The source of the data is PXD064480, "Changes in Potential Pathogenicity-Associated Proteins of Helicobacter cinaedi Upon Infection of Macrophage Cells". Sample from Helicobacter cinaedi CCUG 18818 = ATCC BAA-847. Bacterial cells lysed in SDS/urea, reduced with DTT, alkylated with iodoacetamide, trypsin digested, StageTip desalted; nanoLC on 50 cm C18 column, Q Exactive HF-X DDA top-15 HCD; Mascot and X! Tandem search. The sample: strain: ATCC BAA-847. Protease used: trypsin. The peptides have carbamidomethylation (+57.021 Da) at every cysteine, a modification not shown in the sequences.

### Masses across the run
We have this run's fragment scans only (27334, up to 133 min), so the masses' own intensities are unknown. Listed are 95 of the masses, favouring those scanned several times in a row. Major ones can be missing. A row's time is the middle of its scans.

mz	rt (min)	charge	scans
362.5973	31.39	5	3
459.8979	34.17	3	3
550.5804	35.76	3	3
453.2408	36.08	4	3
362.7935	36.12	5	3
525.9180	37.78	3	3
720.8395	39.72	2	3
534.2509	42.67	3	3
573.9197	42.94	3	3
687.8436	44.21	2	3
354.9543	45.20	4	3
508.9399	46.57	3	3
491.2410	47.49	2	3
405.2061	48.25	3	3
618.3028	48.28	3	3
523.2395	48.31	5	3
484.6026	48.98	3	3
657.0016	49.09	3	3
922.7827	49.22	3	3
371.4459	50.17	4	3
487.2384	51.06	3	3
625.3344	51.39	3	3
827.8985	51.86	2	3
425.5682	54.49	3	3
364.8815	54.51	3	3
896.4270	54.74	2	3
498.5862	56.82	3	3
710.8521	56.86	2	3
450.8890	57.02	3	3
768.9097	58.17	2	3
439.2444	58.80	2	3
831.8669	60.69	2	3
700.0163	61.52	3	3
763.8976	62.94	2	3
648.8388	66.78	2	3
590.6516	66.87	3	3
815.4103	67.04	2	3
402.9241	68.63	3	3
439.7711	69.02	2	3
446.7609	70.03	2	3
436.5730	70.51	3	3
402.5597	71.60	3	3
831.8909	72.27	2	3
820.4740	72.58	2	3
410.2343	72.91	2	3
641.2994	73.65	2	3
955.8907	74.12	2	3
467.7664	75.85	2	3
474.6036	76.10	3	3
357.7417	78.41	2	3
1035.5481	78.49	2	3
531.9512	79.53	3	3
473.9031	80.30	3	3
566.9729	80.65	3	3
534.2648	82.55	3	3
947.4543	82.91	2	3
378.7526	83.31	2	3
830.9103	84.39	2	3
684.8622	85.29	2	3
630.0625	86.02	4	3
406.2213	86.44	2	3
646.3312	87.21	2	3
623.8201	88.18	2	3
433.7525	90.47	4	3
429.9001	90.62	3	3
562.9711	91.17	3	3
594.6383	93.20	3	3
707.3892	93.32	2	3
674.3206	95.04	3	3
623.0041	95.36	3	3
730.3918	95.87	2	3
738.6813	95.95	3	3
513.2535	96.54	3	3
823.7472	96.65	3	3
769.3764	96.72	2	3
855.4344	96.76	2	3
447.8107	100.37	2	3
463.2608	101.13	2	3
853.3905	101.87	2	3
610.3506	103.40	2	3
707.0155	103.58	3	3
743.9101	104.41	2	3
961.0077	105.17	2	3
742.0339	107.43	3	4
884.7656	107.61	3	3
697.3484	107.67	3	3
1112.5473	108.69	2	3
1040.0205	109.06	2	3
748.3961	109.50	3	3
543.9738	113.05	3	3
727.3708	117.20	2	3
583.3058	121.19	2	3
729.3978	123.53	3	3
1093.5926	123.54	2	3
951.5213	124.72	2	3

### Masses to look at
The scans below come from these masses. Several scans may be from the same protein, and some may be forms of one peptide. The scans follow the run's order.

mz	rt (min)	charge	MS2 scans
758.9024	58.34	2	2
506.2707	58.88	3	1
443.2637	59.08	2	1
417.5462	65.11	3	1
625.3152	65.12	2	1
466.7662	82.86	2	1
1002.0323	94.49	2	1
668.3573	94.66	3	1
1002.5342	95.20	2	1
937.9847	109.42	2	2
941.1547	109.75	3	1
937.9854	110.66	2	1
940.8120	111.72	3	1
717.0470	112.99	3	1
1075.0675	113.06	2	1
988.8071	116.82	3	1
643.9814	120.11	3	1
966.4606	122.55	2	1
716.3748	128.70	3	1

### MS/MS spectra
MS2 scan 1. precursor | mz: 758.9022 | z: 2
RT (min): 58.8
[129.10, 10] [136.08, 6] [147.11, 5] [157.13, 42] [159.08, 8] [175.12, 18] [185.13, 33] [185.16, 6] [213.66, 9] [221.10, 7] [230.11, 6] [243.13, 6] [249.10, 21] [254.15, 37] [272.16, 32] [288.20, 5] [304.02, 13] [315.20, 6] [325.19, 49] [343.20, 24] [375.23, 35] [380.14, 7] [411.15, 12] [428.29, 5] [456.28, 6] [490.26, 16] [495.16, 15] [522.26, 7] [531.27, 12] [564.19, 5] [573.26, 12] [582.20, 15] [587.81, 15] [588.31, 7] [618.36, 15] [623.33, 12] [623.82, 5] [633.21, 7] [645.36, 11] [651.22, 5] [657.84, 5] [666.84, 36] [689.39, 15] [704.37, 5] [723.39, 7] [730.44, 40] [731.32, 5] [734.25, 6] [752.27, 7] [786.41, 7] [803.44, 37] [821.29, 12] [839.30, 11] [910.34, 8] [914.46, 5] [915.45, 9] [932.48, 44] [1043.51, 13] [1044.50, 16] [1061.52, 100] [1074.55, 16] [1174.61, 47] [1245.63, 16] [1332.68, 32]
Identified fragments:
175.12: y1
288.20: y2
375.23: y3
490.26: y4
618.36: y5
689.39: y6
803.44: y7
932.48: y8
1061.52: y9
531.27: y9++
1174.61: y10
587.81: y10++
1245.63: y11
623.33: y11++
1332.68: y12
666.84: y12++
723.39: y13++
185.13: b2
272.16: b3
343.20: b4
456.28: b5
786.41: y7-NH3
914.46: y8-H2O
915.45: y8-NH3
1043.51: y9-H2O
1044.50: y9-NH3
522.26: y9-H2O++
657.84: y12-H2O++
254.15: b3-H2O
325.19: b4-H2O
157.13: a2
315.20: a4
428.29: a5
159.08: SA internal
243.13: IE internal
Call: ALSAIEENAKDSIR (confidence 0.99)
Source protein: Methyl-accepting chemotaxis protein (HCBAA847_2154, A0AAI8MPM4)

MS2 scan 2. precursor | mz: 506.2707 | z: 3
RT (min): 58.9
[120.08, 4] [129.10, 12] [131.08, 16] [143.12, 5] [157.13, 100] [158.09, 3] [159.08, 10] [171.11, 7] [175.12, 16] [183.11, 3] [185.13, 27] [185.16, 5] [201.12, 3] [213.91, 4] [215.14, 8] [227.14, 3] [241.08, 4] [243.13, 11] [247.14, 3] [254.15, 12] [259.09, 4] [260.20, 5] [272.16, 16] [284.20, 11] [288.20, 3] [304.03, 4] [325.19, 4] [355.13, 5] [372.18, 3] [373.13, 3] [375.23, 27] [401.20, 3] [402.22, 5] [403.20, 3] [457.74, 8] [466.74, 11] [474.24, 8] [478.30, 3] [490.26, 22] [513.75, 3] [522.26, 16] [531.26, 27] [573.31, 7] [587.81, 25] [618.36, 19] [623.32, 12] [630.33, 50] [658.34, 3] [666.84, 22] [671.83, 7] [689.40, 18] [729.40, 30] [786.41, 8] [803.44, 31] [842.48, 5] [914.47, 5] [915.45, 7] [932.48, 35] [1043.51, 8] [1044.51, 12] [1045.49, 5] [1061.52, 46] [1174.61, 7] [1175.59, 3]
Same neutral mass as scan 1, in a different charge state and at about the same time. Recurring here: that scan's y7, y8, y9, y9++, y10, y10++, y11++ and y12++.
Identified fragments:
175.12: y1
288.20: y2
375.23: y3
490.26: y4
618.36: y5
689.40: y6
803.44: y7
402.22: y7++
932.48: y8
466.74: y8++
1061.52: y9
531.26: y9++
1174.61: y10
587.81: y10++
623.32: y11++
666.84: y12++
185.13: b2
272.16: b3
158.09: y1-NH3
786.41: y7-NH3
914.47: y8-H2O
915.45: y8-NH3
457.74: y8-H2O++
1043.51: y9-H2O
522.26: y9-H2O++
254.15: b3-H2O
325.19: b4-H2O
157.13: a2
131.08: SA-CO internal
159.08: SA internal
183.11: LS-H2O internal
201.12: LS internal
215.14: IE-CO internal
241.08: EE-H2O internal
243.13: IE internal
259.09: EE internal
355.13: EEN-H2O internal
372.18: IEE internal
373.13: EEN internal
401.20: SAIE internal
Call: ALSAIEENAKDSIR (confidence 0.99)
Source protein: Methyl-accepting chemotaxis protein (HCBAA847_2154, A0AAI8MPM4)
Probably co-isolated: GLIVGVANNR, charge 2, m/z 506.80; its peaks: b2 171.11, b3 284.20, y3 403.20, y4 474.24, y5 573.31, y6 630.33, y7 729.40, y8 842.48

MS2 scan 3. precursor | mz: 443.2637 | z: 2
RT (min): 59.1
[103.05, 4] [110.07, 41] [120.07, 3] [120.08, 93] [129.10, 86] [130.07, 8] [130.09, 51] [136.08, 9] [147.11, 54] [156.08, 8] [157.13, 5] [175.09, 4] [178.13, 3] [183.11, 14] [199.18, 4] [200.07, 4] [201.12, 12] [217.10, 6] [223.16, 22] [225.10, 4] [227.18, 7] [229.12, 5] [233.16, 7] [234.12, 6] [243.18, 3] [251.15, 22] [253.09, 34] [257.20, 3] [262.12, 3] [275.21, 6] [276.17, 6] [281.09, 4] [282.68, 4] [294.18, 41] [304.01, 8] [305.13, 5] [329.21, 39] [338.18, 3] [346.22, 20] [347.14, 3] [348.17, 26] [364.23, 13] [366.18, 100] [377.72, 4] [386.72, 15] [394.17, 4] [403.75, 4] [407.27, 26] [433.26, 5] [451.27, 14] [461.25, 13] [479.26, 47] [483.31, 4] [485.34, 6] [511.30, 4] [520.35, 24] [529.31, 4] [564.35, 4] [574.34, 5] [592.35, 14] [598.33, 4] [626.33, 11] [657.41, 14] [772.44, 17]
Identified fragments:
147.11: y1
294.18: y2
407.27: y3
520.35: y4
657.41: y5
329.21: y5++
772.44: y6
386.72: y6++
229.12: b2
366.18: b3
479.26: b4
592.35: b5
129.10: y1-H2O
130.09: y1-NH3
276.17: y2-H2O
377.72: y6-H2O++
348.17: b3-H2O
461.25: b4-H2O
574.34: b5-H2O
201.12: a2
338.18: a3
451.27: a4
564.35: a5
199.18: IL-CO internal
223.16: HI-CO internal
225.10: DH-CO internal
227.18: IL internal
251.15: HI internal
253.09: DH internal
364.23: HIL internal
511.30: HILF internal
110.07: Imm-H
120.08: Imm-F
Call: LDHILFK (confidence 0.99)
Source protein: Methyl-accepting chemotaxis protein (HCBAA847_2154, A0AAI8MPM4)

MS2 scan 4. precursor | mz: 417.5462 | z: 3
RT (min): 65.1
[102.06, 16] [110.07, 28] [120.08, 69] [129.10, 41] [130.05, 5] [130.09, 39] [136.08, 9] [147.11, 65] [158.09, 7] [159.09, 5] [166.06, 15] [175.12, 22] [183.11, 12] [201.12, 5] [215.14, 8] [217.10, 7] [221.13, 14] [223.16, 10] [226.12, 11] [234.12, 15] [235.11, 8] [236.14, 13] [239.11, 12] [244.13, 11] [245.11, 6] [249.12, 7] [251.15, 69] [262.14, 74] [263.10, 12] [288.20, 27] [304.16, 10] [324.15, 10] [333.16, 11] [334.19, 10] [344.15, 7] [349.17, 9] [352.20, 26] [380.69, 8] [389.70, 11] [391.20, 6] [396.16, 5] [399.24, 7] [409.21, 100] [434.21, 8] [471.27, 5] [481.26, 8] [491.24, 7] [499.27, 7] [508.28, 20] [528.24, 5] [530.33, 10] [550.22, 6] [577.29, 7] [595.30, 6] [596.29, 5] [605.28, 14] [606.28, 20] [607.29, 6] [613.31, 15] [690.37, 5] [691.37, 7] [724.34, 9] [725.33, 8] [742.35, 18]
Identified fragments:
147.11: y1
262.14: y2
409.21: y3
508.28: y4
251.15: b2
352.20: b3
499.27: b4
613.31: b5
742.35: b6
129.10: y1-H2O
130.09: y1-NH3
244.13: y2-H2O
245.11: y2-NH3
391.20: y3-H2O
491.24: y8-H2O++
334.19: b3-H2O
481.26: b4-H2O
595.30: b5-H2O
724.34: b6-H2O
725.33: b6-NH3
223.16: a2
471.27: a4
221.13: TF-CO internal
235.11: FD-CO internal
239.11: HT internal
249.12: TF internal
263.10: FD internal
102.06: Imm-E
110.07: Imm-H
120.08: Imm-F
Call: LHTFNEVFDK via the M+1 peak (confidence 0.99)
Source protein: Methyl-accepting chemotaxis protein (HCBAA847_2154, A0AAI8MPM4)

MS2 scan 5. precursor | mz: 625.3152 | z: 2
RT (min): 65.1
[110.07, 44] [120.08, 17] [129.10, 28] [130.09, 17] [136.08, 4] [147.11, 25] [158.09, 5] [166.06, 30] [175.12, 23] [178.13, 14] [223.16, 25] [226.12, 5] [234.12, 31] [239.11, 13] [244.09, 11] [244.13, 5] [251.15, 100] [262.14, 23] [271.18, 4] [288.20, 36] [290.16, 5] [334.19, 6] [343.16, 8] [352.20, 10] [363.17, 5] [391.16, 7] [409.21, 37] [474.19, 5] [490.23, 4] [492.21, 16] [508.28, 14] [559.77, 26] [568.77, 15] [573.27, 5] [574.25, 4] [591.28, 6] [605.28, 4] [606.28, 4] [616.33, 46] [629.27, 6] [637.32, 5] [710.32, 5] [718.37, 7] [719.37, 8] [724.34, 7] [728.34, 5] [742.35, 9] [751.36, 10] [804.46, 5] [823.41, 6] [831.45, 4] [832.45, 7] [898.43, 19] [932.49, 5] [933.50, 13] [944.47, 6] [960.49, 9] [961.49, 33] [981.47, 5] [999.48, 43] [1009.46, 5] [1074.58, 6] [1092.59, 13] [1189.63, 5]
Identified fragments:
147.11: y1
262.14: y2
409.21: y3
508.28: y4
637.32: y5
751.36: y6
898.43: y7
999.48: y8
568.77: y9++
251.15: b2
352.20: b3
742.35: b6
129.10: y1-H2O
130.09: y1-NH3
244.13: y2-H2O
981.47: y8-H2O
559.77: y9-H2O++
334.19: b3-H2O
724.34: b6-H2O
363.17: b6-NH3++
823.41: b7-H2O
223.16: a2
239.11: HT internal
244.09: NE internal
343.16: NEV internal
490.23: FNEV internal
492.21: TFNE internal
110.07: Imm-H
120.08: Imm-F
Call: LHTFNEVFDK (confidence 0.99)
Source protein: Methyl-accepting chemotaxis protein (HCBAA847_2154, A0AAI8MPM4)
Probably co-isolated: RGGYGNLIEIR, charge 2, m/z 624.35; its peaks: y1 175.12, y2 288.20, b6 605.28, b7 718.37, b8 831.45, b9 960.49

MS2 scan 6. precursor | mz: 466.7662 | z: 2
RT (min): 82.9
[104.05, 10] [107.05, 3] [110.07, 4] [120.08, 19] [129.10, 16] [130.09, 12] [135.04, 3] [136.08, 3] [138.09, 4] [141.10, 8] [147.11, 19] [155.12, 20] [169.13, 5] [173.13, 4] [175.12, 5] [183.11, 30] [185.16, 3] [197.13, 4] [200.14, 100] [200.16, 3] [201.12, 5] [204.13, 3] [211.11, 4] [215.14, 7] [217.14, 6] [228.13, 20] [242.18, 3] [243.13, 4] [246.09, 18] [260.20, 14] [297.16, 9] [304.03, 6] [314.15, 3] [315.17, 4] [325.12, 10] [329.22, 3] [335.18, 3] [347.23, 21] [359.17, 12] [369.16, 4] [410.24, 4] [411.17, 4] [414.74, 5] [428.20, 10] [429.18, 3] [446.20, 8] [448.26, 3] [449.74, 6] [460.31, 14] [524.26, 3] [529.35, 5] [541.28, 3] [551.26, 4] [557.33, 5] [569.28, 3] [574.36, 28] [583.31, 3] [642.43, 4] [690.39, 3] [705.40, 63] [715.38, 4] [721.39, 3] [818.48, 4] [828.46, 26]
Identified fragments:
147.11: y1
260.20: y2
347.23: y3
460.31: y4
574.36: y5
705.40: y6
818.48: y7
228.13: b2
359.17: b3
129.10: y1-H2O
130.09: y1-NH3
242.18: y2-H2O
329.22: y3-H2O
557.33: y5-NH3
211.11: b2-NH3
569.28: b5-NH3
200.14: a2
173.13: LS-CO internal
183.11: LS-H2O internal
201.12: LS internal
246.09: MN internal
297.16: NLS-H2O internal
315.17: NLS internal
446.20: MNLS internal
104.05: Imm-M
Call: NLMNLSLK (confidence 0.99)
Source protein: Methyl-accepting chemotaxis protein (HCBAA847_2154, A0AAI8MPM4)

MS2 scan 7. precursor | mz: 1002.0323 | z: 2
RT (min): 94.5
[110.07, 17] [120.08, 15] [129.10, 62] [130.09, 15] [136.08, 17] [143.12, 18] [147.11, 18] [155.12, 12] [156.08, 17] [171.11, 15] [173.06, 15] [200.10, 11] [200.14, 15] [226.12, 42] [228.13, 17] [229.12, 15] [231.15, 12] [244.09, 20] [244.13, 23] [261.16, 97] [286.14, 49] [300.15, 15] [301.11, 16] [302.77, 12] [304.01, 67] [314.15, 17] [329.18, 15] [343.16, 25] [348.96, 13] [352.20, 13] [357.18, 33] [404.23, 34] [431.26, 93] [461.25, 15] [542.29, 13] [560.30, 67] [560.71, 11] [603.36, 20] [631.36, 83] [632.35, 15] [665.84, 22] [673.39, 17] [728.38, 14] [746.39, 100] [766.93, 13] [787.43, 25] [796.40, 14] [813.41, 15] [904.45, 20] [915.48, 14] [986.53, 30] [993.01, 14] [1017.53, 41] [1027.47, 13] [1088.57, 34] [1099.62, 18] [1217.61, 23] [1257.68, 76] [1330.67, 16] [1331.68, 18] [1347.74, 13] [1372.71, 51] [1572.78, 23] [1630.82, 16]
Identified fragments:
147.11: y1
261.16: y2
431.26: y4
560.30: y5
673.39: y6
787.43: y7
915.48: y8
986.53: y9
1099.62: y10
1257.68: y12
1372.71: y13
404.23: b4
461.25: b5
631.36: b7
746.39: b8
904.45: b10
1017.53: b11
1088.57: b12
1330.67: b14
665.84: b14++
1572.78: b16
129.10: y1-H2O
130.09: y1-NH3
244.13: y2-NH3
542.29: y5-H2O
728.38: b8-H2O
603.36: a7
143.12: GL-CO internal
171.11: GL internal
173.06: N[Deamidated]G internal
200.10: AQ internal
200.14: NI-CO internal
228.13: NI internal
229.12: LN[Deamidated] internal
286.14: GLN[Deamidated] internal
300.15: IEG internal
314.15: AQN internal
343.16: GGLN[Deamidated] internal
357.18: NIE internal
120.08: Imm-F
1331.68: b14 M+1
Call: KGFAGGLN[Deamidated]GTLAQNIEGINK (confidence 0.99)
Source protein: Methyl-accepting chemotaxis protein (HCBAA847_2154, A0AAI8MPM4)

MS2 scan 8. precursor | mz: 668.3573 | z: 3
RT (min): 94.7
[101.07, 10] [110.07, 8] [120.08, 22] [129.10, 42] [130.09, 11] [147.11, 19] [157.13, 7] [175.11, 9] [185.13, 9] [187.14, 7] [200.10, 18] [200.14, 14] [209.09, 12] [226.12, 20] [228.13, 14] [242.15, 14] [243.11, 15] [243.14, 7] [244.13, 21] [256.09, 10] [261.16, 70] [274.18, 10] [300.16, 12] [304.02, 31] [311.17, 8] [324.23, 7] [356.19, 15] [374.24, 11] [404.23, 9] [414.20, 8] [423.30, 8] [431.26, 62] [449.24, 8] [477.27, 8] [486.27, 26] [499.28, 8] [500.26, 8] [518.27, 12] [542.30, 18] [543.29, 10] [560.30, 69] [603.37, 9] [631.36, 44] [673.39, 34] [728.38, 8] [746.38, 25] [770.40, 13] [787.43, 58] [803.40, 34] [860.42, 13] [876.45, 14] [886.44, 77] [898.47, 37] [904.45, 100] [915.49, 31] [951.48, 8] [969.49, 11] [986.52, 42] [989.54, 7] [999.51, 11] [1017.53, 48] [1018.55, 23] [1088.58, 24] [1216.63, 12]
Same neutral mass as scan 7, at another charge and at about the same time. Recurring here: scan 7's y1, y2, y4, y5, y6, y7, y8 and y9.
Identified fragments:
147.11: y1
261.16: y2
374.24: y3
431.26: y4
560.30: y5
673.39: y6
787.43: y7
915.49: y8
986.52: y9
404.23: b4
518.27: b6
631.36: b7
746.38: b8
803.40: b9
904.45: b10
1017.53: b11
1088.58: b12
1216.63: b13
129.10: y1-H2O
130.09: y1-NH3
244.13: y2-NH3
542.30: y5-H2O
770.40: y7-NH3
898.47: y8-NH3
449.24: y8-H2O++
969.49: y9-NH3
500.26: b6-H2O
728.38: b8-H2O
886.44: b10-H2O
876.45: a10
989.54: a11
157.13: LA-CO internal
185.13: LA internal
200.10: AQ internal
200.14: NI-CO internal
228.13: NI internal
243.11: QN internal
300.16: IEG internal
356.19: QNI internal
414.20: NIEG internal
101.07: Imm-Q
120.08: Imm-F
Call: KGFAGGLN[Deamidated]GTLAQNIEGINK (confidence 0.99)
Source protein: Methyl-accepting chemotaxis protein (HCBAA847_2154, A0AAI8MPM4)

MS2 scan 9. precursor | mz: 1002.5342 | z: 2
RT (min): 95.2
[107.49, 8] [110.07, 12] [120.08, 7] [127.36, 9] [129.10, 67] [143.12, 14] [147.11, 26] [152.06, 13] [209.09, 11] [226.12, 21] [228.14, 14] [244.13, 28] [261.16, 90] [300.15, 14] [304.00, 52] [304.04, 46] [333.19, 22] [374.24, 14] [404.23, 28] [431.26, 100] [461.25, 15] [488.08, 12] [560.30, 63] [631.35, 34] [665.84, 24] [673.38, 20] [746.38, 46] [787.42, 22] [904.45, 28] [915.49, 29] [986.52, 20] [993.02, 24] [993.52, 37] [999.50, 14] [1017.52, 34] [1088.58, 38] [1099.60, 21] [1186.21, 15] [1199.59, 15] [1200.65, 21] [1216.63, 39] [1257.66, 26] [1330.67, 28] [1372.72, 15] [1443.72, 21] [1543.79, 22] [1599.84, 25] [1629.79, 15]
Identified fragments:
147.11: y1
261.16: y2
374.24: y3
431.26: y4
560.30: y5
673.38: y6
787.42: y7
915.49: y8
986.52: y9
1099.60: y10
1200.65: y11
1257.66: y12
1372.72: y13
1599.84: y16
333.19: b3
404.23: b4
461.25: b5
631.35: b7
746.38: b8
904.45: b10
1017.52: b11
1088.58: b12
1216.63: b13
1330.67: b14
665.84: b14++
129.10: y1-H2O
244.13: y2-NH3
1199.59: b13-NH3
993.02: parent-H2O++
993.52: parent-NH3++
228.14: NI internal
300.15: IEG internal
120.08: Imm-F
Call: KGFAGGLN[Deamidated]GTLAQNIEGINK via the M+1 peak (confidence 0.90)
Source protein: Methyl-accepting chemotaxis protein (HCBAA847_2154, A0AAI8MPM4)

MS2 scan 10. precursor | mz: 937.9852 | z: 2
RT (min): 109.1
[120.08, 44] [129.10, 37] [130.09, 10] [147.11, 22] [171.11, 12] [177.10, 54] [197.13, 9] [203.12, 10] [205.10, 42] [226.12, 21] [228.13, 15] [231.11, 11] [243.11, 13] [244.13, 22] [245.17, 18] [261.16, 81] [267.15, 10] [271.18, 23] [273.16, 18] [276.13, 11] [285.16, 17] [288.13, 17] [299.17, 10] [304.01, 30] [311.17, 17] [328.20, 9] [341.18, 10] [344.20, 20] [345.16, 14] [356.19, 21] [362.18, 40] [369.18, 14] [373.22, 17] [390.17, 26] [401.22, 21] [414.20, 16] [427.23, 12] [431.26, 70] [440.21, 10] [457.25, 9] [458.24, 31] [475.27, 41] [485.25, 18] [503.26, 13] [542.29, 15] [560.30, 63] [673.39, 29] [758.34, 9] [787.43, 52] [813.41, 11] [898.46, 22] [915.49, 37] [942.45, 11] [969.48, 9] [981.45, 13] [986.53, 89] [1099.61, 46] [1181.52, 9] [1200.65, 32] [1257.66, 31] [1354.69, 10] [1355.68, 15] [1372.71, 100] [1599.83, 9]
Relative to scan 7, the neutral mass is about 128.09 Da lighter. The peaks in common include scan 7's y4, y5, y6, y7, y8, y9, y10 and y13. Moved by the same mass: that scan's b4 to 276.13 (b3 here), b7 to 503.26 (b6 here).
Identified fragments:
147.11: y1
261.16: y2
431.26: y4
560.30: y5
673.39: y6
787.43: y7
915.49: y8
986.53: y9
1099.61: y10
1200.65: y11
1372.71: y13
1599.83: y16
205.10: b2
276.13: b3
390.17: b5
503.26: b6
129.10: y1-H2O
130.09: y1-NH3
244.13: y2-NH3
542.29: y5-H2O
898.46: y8-NH3
1354.69: y13-H2O
1355.68: y13-NH3
485.25: b6-H2O
758.34: b9-H2O
177.10: a2
362.18: a5
475.27: a6
171.11: GL internal
228.13: NI internal
243.11: QN internal
285.16: GIN internal
299.17: AGGL internal
356.19: QNI internal
414.20: NIEG internal
427.23: LAQN internal
120.08: Imm-F
Call: GFAGGLN[Deamidated]GTLAQNIEGINK (confidence 0.98)
Source protein: Methyl-accepting chemotaxis protein (HCBAA847_2154, A0AAI8MPM4)

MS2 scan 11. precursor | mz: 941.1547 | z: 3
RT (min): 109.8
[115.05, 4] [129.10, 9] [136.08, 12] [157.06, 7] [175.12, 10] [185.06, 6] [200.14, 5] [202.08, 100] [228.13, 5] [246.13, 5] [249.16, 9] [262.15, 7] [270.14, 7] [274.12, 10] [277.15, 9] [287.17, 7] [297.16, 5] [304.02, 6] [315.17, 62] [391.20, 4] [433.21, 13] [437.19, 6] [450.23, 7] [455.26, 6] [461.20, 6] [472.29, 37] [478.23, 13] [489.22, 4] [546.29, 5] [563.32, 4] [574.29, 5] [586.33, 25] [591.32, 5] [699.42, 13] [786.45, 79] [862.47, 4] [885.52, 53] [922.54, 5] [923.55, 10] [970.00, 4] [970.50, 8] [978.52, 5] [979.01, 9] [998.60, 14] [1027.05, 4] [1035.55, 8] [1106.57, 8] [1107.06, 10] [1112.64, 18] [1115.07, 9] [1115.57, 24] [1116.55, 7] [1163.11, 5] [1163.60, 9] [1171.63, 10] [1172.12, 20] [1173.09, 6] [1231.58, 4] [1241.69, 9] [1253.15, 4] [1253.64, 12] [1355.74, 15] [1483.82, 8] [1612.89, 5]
Identified fragments:
175.12: y1
262.15: y2
472.29: y4
586.33: y5
699.42: y6
786.45: y7
885.52: y8
998.60: y9
1112.64: y10
1241.69: y11
1355.74: y12
1483.82: y13
978.52: y17++
1115.07: y19++
1253.15: y21++
202.08: b2
315.17: b3
478.23: b4
591.32: b5
455.26: y4-NH3
228.13: y4-NH3++
970.00: y17-NH3++
1163.11: y20-NH3++
185.06: b2-NH3
297.16: b3-H2O
461.20: b4-NH3
574.29: b5-NH3
287.17: a3
450.23: a4
563.32: a5
246.13: LC-CO internal
249.16: LY-CO internal
274.12: LC internal
277.15: LY internal
391.20: NLY internal
437.19: YLC internal
489.22: CLNT internal
136.08: Imm-Y
970.50: y17-NH3++ M+1
1115.57: y19++ M+1
1163.60: y20-NH3++ M+1
Call: SNLYLCLNTQEKNENLVSLNPISR via the M+2 peak (confidence 0.55); alternatively SNLYLCLN[Deamidated]TQEKNENLVSLNPISR via the M+1 peak (confidence 0.35); alternatively SNLYLCLNTQ[Deamidated]EKNENLVSLNPISR via the M+1 peak (confidence 0.05)
Either deamidation, or the instrument picked a heavier isotope.
Source protein: Methyl-accepting chemotaxis protein (HCBAA847_2154, A0AAI8MPM4)

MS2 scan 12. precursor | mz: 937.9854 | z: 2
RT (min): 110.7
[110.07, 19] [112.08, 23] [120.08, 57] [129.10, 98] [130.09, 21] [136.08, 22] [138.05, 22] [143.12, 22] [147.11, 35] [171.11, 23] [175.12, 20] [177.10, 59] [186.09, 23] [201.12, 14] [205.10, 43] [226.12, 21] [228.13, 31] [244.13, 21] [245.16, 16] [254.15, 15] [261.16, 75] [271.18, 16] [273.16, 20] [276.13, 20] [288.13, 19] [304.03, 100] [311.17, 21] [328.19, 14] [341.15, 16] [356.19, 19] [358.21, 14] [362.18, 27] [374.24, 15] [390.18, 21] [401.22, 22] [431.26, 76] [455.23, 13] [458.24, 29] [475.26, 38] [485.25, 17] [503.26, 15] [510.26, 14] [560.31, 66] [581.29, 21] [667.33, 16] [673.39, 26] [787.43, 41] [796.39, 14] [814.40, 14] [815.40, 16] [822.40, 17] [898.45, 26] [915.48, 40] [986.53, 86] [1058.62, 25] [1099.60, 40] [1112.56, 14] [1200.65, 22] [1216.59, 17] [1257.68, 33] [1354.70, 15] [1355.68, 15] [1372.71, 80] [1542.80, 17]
The same precursor as scan 10, but 2 min later. Recurring here: scan 10's y5, y6, y7, y8, y9, y10, y11 and y13.
Identified fragments:
147.11: y1
261.16: y2
374.24: y3
431.26: y4
560.31: y5
673.39: y6
787.43: y7
915.48: y8
986.53: y9
1099.60: y10
1200.65: y11
1257.68: y12
1372.71: y13
1542.80: y15
205.10: b2
276.13: b3
390.18: b5
503.26: b6
129.10: y1-H2O
130.09: y1-NH3
244.13: y2-NH3
898.45: y8-NH3
1354.70: y13-H2O
1355.68: y13-NH3
485.25: b6-H2O
177.10: a2
362.18: a5
475.26: a6
143.12: GL-CO internal
171.11: GL internal
186.09: AGG internal
228.13: NI internal
356.19: QNI internal
120.08: Imm-F
Call: GFAGGLN[Deamidated]GTLAQNIEGINK (confidence 0.90)
Source protein: Methyl-accepting chemotaxis protein (HCBAA847_2154, A0AAI8MPM4)

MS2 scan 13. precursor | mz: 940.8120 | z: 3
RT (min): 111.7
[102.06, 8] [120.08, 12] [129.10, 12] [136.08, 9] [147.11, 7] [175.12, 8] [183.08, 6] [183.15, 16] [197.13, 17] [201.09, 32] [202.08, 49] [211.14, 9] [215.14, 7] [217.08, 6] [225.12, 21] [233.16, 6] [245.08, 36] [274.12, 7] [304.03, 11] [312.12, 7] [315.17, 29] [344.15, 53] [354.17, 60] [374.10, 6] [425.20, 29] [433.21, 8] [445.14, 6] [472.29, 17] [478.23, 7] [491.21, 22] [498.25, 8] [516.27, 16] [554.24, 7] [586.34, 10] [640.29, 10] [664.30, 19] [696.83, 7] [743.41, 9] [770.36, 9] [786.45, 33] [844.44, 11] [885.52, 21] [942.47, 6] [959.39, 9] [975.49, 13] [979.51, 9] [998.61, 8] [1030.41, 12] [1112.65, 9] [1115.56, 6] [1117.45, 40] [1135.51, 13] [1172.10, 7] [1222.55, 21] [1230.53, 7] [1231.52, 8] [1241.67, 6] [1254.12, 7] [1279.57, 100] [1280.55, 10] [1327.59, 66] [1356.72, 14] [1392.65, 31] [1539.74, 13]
Identified fragments:
175.12: y1
472.29: y4
586.34: y5
786.45: y7
885.52: y8
998.61: y9
1112.65: y10
1241.67: y11
1356.72: y12
1115.56: y19++
1172.10: y20++
202.08: b2
315.17: b3
478.23: b4
102.06: Imm-E
136.08: Imm-Y
Call: SNLYLCLNTQEKN[Deamidated]ENLVSLNPISR (confidence 0.95)
Source protein: Methyl-accepting chemotaxis protein (HCBAA847_2154, A0AAI8MPM4)

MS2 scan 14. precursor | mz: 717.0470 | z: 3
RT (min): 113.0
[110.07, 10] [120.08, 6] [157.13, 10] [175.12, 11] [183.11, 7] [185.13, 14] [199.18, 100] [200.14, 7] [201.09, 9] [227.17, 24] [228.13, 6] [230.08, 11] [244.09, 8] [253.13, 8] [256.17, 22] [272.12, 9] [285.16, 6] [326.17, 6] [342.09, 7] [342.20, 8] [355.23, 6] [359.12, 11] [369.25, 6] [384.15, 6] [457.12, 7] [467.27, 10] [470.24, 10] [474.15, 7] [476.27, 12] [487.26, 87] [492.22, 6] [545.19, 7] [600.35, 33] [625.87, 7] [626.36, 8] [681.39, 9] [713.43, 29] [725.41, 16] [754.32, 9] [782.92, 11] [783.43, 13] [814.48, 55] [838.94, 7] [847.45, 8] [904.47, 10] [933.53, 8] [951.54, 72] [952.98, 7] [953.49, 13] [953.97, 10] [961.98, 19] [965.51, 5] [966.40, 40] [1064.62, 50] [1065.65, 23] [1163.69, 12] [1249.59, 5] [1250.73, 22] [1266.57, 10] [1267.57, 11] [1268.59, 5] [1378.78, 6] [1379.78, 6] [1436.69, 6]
Identified fragments:
175.12: y1
487.26: y4
600.35: y5
713.43: y6
814.48: y7
951.54: y8
476.27: y8++
1064.62: y9
1163.69: y10
1250.73: y11
625.87: y11++
1378.78: y12
725.41: y13++
782.92: y14++
847.45: y15++
904.47: y16++
961.98: y17++
227.17: b2
342.20: b3
1436.69: b13
470.24: y4-NH3
933.53: y8-H2O
467.27: y8-H2O++
681.39: y12-NH3++
952.98: y17-H2O++
754.32: b7-NH3
199.18: a2
230.08: DN internal
244.09: NE internal
359.12: DNE internal
474.15: DNED internal
110.07: Imm-H
783.43: y14++ M+1
1379.78: y12 M+1
Call: LLDNEDAQSVIHTLLPQSR (confidence 0.99)
Source protein: Methyl-accepting chemotaxis protein (HCBAA847_2154, A0AAI8MPM4)
Probably co-isolated: AIAIVPDFDDMAR, charge 2, m/z 717.36; its peaks: b2 185.13, b3 256.17, b4 369.25, y4 492.22, y8 966.40, y11 1249.59

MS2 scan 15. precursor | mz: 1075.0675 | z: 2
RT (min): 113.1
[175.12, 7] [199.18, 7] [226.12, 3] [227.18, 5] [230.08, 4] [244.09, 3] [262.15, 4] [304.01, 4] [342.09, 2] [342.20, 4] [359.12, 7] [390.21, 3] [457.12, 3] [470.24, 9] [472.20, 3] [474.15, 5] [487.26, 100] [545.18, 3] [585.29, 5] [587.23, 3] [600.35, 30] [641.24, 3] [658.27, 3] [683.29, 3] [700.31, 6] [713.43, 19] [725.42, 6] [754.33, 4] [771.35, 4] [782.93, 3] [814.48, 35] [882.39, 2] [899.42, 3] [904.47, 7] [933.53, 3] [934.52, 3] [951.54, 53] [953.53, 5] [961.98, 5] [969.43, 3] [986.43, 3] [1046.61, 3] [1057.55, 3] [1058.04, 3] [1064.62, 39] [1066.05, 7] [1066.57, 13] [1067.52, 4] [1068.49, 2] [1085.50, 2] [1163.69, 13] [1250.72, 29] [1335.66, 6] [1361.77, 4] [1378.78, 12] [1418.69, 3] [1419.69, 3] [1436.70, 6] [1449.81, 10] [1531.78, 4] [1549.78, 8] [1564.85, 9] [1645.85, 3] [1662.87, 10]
Same neutral mass as scan 14, at another charge and at about the same time. Recurring here: that scan's y9, y10, y11, y12, y13++, y14++, y16++ and y17++.
Identified fragments:
175.12: y1
262.15: y2
390.21: y3
487.26: y4
600.35: y5
713.43: y6
814.48: y7
951.54: y8
1064.62: y9
1163.69: y10
1250.72: y11
1378.78: y12
1449.81: y13
725.42: y13++
1564.85: y14
782.93: y14++
904.47: y16++
961.98: y17++
227.18: b2
342.20: b3
585.29: b5
700.31: b6
771.35: b7
899.42: b8
1335.66: b12
1436.70: b13
1549.78: b14
1662.87: b15
470.24: y4-NH3
933.53: y8-H2O
1046.61: y9-H2O
683.29: b6-NH3
754.33: b7-NH3
882.39: b8-NH3
1068.49: b10-NH3
1418.69: b13-H2O
1531.78: b14-H2O
1645.85: b15-NH3
199.18: a2
226.12: PQ internal
230.08: DN internal
244.09: NE internal
359.12: DNE internal
472.20: LDNE internal
474.15: DNED internal
1419.69: b13-H2O M+1
Call: LLDNEDAQSVIHTLLPQSR (confidence 0.99)
Source protein: Methyl-accepting chemotaxis protein (HCBAA847_2154, A0AAI8MPM4)

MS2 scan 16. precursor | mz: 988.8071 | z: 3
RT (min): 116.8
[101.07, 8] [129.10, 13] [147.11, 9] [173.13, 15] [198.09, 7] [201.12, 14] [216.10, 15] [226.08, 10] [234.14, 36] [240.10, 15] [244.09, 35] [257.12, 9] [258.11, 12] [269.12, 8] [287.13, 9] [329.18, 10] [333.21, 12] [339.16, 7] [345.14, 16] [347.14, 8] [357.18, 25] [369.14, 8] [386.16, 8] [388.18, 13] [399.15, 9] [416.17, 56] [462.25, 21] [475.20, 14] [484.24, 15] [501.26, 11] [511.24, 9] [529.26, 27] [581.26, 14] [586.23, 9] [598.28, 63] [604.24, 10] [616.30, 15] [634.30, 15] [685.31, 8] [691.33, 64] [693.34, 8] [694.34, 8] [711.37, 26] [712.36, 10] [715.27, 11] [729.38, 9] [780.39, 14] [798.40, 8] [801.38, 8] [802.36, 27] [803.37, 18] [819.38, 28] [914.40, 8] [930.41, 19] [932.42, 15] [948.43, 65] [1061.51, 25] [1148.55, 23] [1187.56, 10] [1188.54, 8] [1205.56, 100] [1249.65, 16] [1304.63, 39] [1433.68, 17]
Identified fragments:
147.11: y1
234.14: y2
333.21: y3
462.25: y4
634.30: y6
691.33: y7
819.38: y8
948.43: y9
1061.51: y10
1148.55: y11
1205.56: y12
1304.63: y13
1433.68: y14
287.13: b3
416.17: b4
529.26: b5
616.30: b6
729.38: b7
129.10: y1-H2O
801.38: y8-H2O
802.36: y8-NH3
930.41: y9-H2O
1187.56: y12-H2O
1188.54: y12-NH3
269.12: b3-H2O
399.15: b4-NH3
598.28: b6-H2O
711.37: b7-H2O
798.40: b8-H2O
388.18: a4
501.26: a5
173.13: IS-CO internal
198.09: TN-H2O internal
201.12: IS internal
216.10: TN internal
226.08: NE-H2O internal
240.10: QE-H2O internal
244.09: NE internal
257.12: QQ internal
258.11: QE internal
329.18: SIQ internal
339.16: NEI-H2O internal
345.14: TNE internal
347.14: QSM internal
357.18: NEI internal
386.16: QQE internal
475.20: QSMQ internal
101.07: Imm-Q
Call: ATNEISISIQSMQQEVGSIEQGGDEVSK (confidence 0.99)
Source protein: Methyl-accepting chemotaxis protein (HCBAA847_2154, A0AAI8MPM4)

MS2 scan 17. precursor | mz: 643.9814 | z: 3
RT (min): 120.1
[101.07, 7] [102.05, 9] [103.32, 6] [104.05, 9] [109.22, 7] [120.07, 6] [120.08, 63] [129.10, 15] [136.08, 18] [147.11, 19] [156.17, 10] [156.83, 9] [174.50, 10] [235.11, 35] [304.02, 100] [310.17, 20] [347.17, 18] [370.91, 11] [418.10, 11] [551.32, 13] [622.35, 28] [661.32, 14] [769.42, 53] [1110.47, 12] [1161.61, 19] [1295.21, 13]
Identified fragments:
147.11: y1
310.17: y2
551.32: y4
622.35: y5
769.42: y6
129.10: y1-H2O
347.17: FAQ internal
101.07: Imm-Q
102.05: Imm-E
104.05: Imm-M
120.08: Imm-F
136.08: Imm-Y
Call: MEANSASLDEIFAQLYK (confidence 0.90)
Source protein: Methyl-accepting chemotaxis protein (HCBAA847_2154, A0AAI8MPM4)

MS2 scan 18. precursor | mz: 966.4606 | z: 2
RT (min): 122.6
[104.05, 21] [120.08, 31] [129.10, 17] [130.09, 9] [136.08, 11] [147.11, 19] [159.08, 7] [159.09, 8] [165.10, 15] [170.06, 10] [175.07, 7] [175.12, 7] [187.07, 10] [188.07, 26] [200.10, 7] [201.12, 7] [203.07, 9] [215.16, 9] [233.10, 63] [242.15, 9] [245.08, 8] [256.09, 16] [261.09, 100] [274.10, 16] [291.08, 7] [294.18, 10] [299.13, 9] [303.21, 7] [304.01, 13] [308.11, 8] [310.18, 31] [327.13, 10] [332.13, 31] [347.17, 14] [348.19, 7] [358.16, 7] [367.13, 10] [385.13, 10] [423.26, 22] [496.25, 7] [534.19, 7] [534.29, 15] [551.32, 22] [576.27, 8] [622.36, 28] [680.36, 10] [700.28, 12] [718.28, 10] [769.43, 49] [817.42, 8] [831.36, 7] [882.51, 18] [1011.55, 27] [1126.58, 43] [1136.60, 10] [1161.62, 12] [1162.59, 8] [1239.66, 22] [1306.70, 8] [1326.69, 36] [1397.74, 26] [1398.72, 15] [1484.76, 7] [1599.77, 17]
Identified fragments:
147.11: y1
310.18: y2
423.26: y3
551.32: y4
622.36: y5
769.43: y6
882.51: y7
1011.55: y8
1126.58: y9
1239.66: y10
1326.69: y11
1397.74: y12
1484.76: y13
1599.77: y14
261.09: b2
332.13: b3
534.19: b5
129.10: y1-H2O
130.09: y1-NH3
534.29: y4-NH3
233.10: a2
159.08: SA internal
175.07: N[Deamidated]S-CO internal
187.07: AN[Deamidated] internal
200.10: AQ internal
201.12: SL internal
203.07: N[Deamidated]S internal
242.15: QL internal
245.08: DE internal
256.09: AN[Deamidated]S-H2O internal
274.10: AN[Deamidated]S internal
347.17: FAQ internal
358.16: LDE internal
104.05: Imm-M
120.08: Imm-F
136.08: Imm-Y
Call: MEAN[Deamidated]SASLDEIFAQLYK via the M+1 peak (confidence 0.90)
Source protein: Methyl-accepting chemotaxis protein (HCBAA847_2154, A0AAI8MPM4)

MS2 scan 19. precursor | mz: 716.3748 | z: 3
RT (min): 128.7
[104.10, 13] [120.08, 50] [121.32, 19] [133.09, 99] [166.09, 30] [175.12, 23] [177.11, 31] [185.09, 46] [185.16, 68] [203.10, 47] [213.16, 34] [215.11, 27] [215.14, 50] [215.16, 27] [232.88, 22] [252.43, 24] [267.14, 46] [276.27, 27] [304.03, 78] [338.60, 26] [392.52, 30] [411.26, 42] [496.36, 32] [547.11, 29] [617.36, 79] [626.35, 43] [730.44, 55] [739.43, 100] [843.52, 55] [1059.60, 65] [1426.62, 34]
Identified fragments:
175.12: y1
617.36: y5
730.44: y6
843.52: y7
1059.60: y9
Call: EDVSNLTESISELLSLIER (confidence 0.90)
Source protein: Methyl-accepting chemotaxis protein (HCBAA847_2154, A0AAI8MPM4)

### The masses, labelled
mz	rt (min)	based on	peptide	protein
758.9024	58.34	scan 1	ALSAIEENAKDSIR	Methyl-accepting chemotaxis protein (A0AAI8MPM4)
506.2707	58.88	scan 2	ALSAIEENAKDSIR	Methyl-accepting chemotaxis protein (A0AAI8MPM4)
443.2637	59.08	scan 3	LDHILFK	Methyl-accepting chemotaxis protein (A0AAI8MPM4)
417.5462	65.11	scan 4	LHTFNEVFDK via the M+1 peak	Methyl-accepting chemotaxis protein (A0AAI8MPM4)
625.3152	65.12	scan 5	LHTFNEVFDK	Methyl-accepting chemotaxis protein (A0AAI8MPM4)
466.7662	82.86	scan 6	NLMNLSLK	Methyl-accepting chemotaxis protein (A0AAI8MPM4)
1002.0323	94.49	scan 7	KGFAGGLN[Deamidated]GTLAQNIEGINK	Methyl-accepting chemotaxis protein (A0AAI8MPM4)
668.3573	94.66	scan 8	KGFAGGLN[Deamidated]GTLAQNIEGINK	Methyl-accepting chemotaxis protein (A0AAI8MPM4)
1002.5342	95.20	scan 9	KGFAGGLN[Deamidated]GTLAQNIEGINK via the M+1 peak	Methyl-accepting chemotaxis protein (A0AAI8MPM4)
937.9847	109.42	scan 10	GFAGGLN[Deamidated]GTLAQNIEGINK	Methyl-accepting chemotaxis protein (A0AAI8MPM4)
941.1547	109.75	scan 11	SNLYLCLNTQEKNENLVSLNPISR via the M+2 peak (uncertain)	Methyl-accepting chemotaxis protein (A0AAI8MPM4)
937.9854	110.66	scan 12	GFAGGLN[Deamidated]GTLAQNIEGINK	Methyl-accepting chemotaxis protein (A0AAI8MPM4)
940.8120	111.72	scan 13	SNLYLCLNTQEKN[Deamidated]ENLVSLNPISR	Methyl-accepting chemotaxis protein (A0AAI8MPM4)
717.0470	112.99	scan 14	LLDNEDAQSVIHTLLPQSR	Methyl-accepting chemotaxis protein (A0AAI8MPM4)
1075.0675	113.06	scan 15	LLDNEDAQSVIHTLLPQSR	Methyl-accepting chemotaxis protein (A0AAI8MPM4)
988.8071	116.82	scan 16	ATNEISISIQSMQQEVGSIEQGGDEVSK	Methyl-accepting chemotaxis protein (A0AAI8MPM4)
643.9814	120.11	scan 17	MEANSASLDEIFAQLYK	Methyl-accepting chemotaxis protein (A0AAI8MPM4)
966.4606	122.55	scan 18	MEAN[Deamidated]SASLDEIFAQLYK via the M+1 peak	Methyl-accepting chemotaxis protein (A0AAI8MPM4)
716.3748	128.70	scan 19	EDVSNLTESISELLSLIER	Methyl-accepting chemotaxis protein (A0AAI8MPM4)

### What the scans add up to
- Scans 1, 2, 3, 4, 5, 6, 7, 8, 9, 10, 11, 12, 13, 14, 15, 16, 17, 18 and 19: 11 peptides of Methyl-accepting chemotaxis protein (HCBAA847_2154, A0AAI8MPM4). These scans cover residues 117-150, 156-163, 202-220, 287-314, 323-349 and 358-407 of its 459 residues.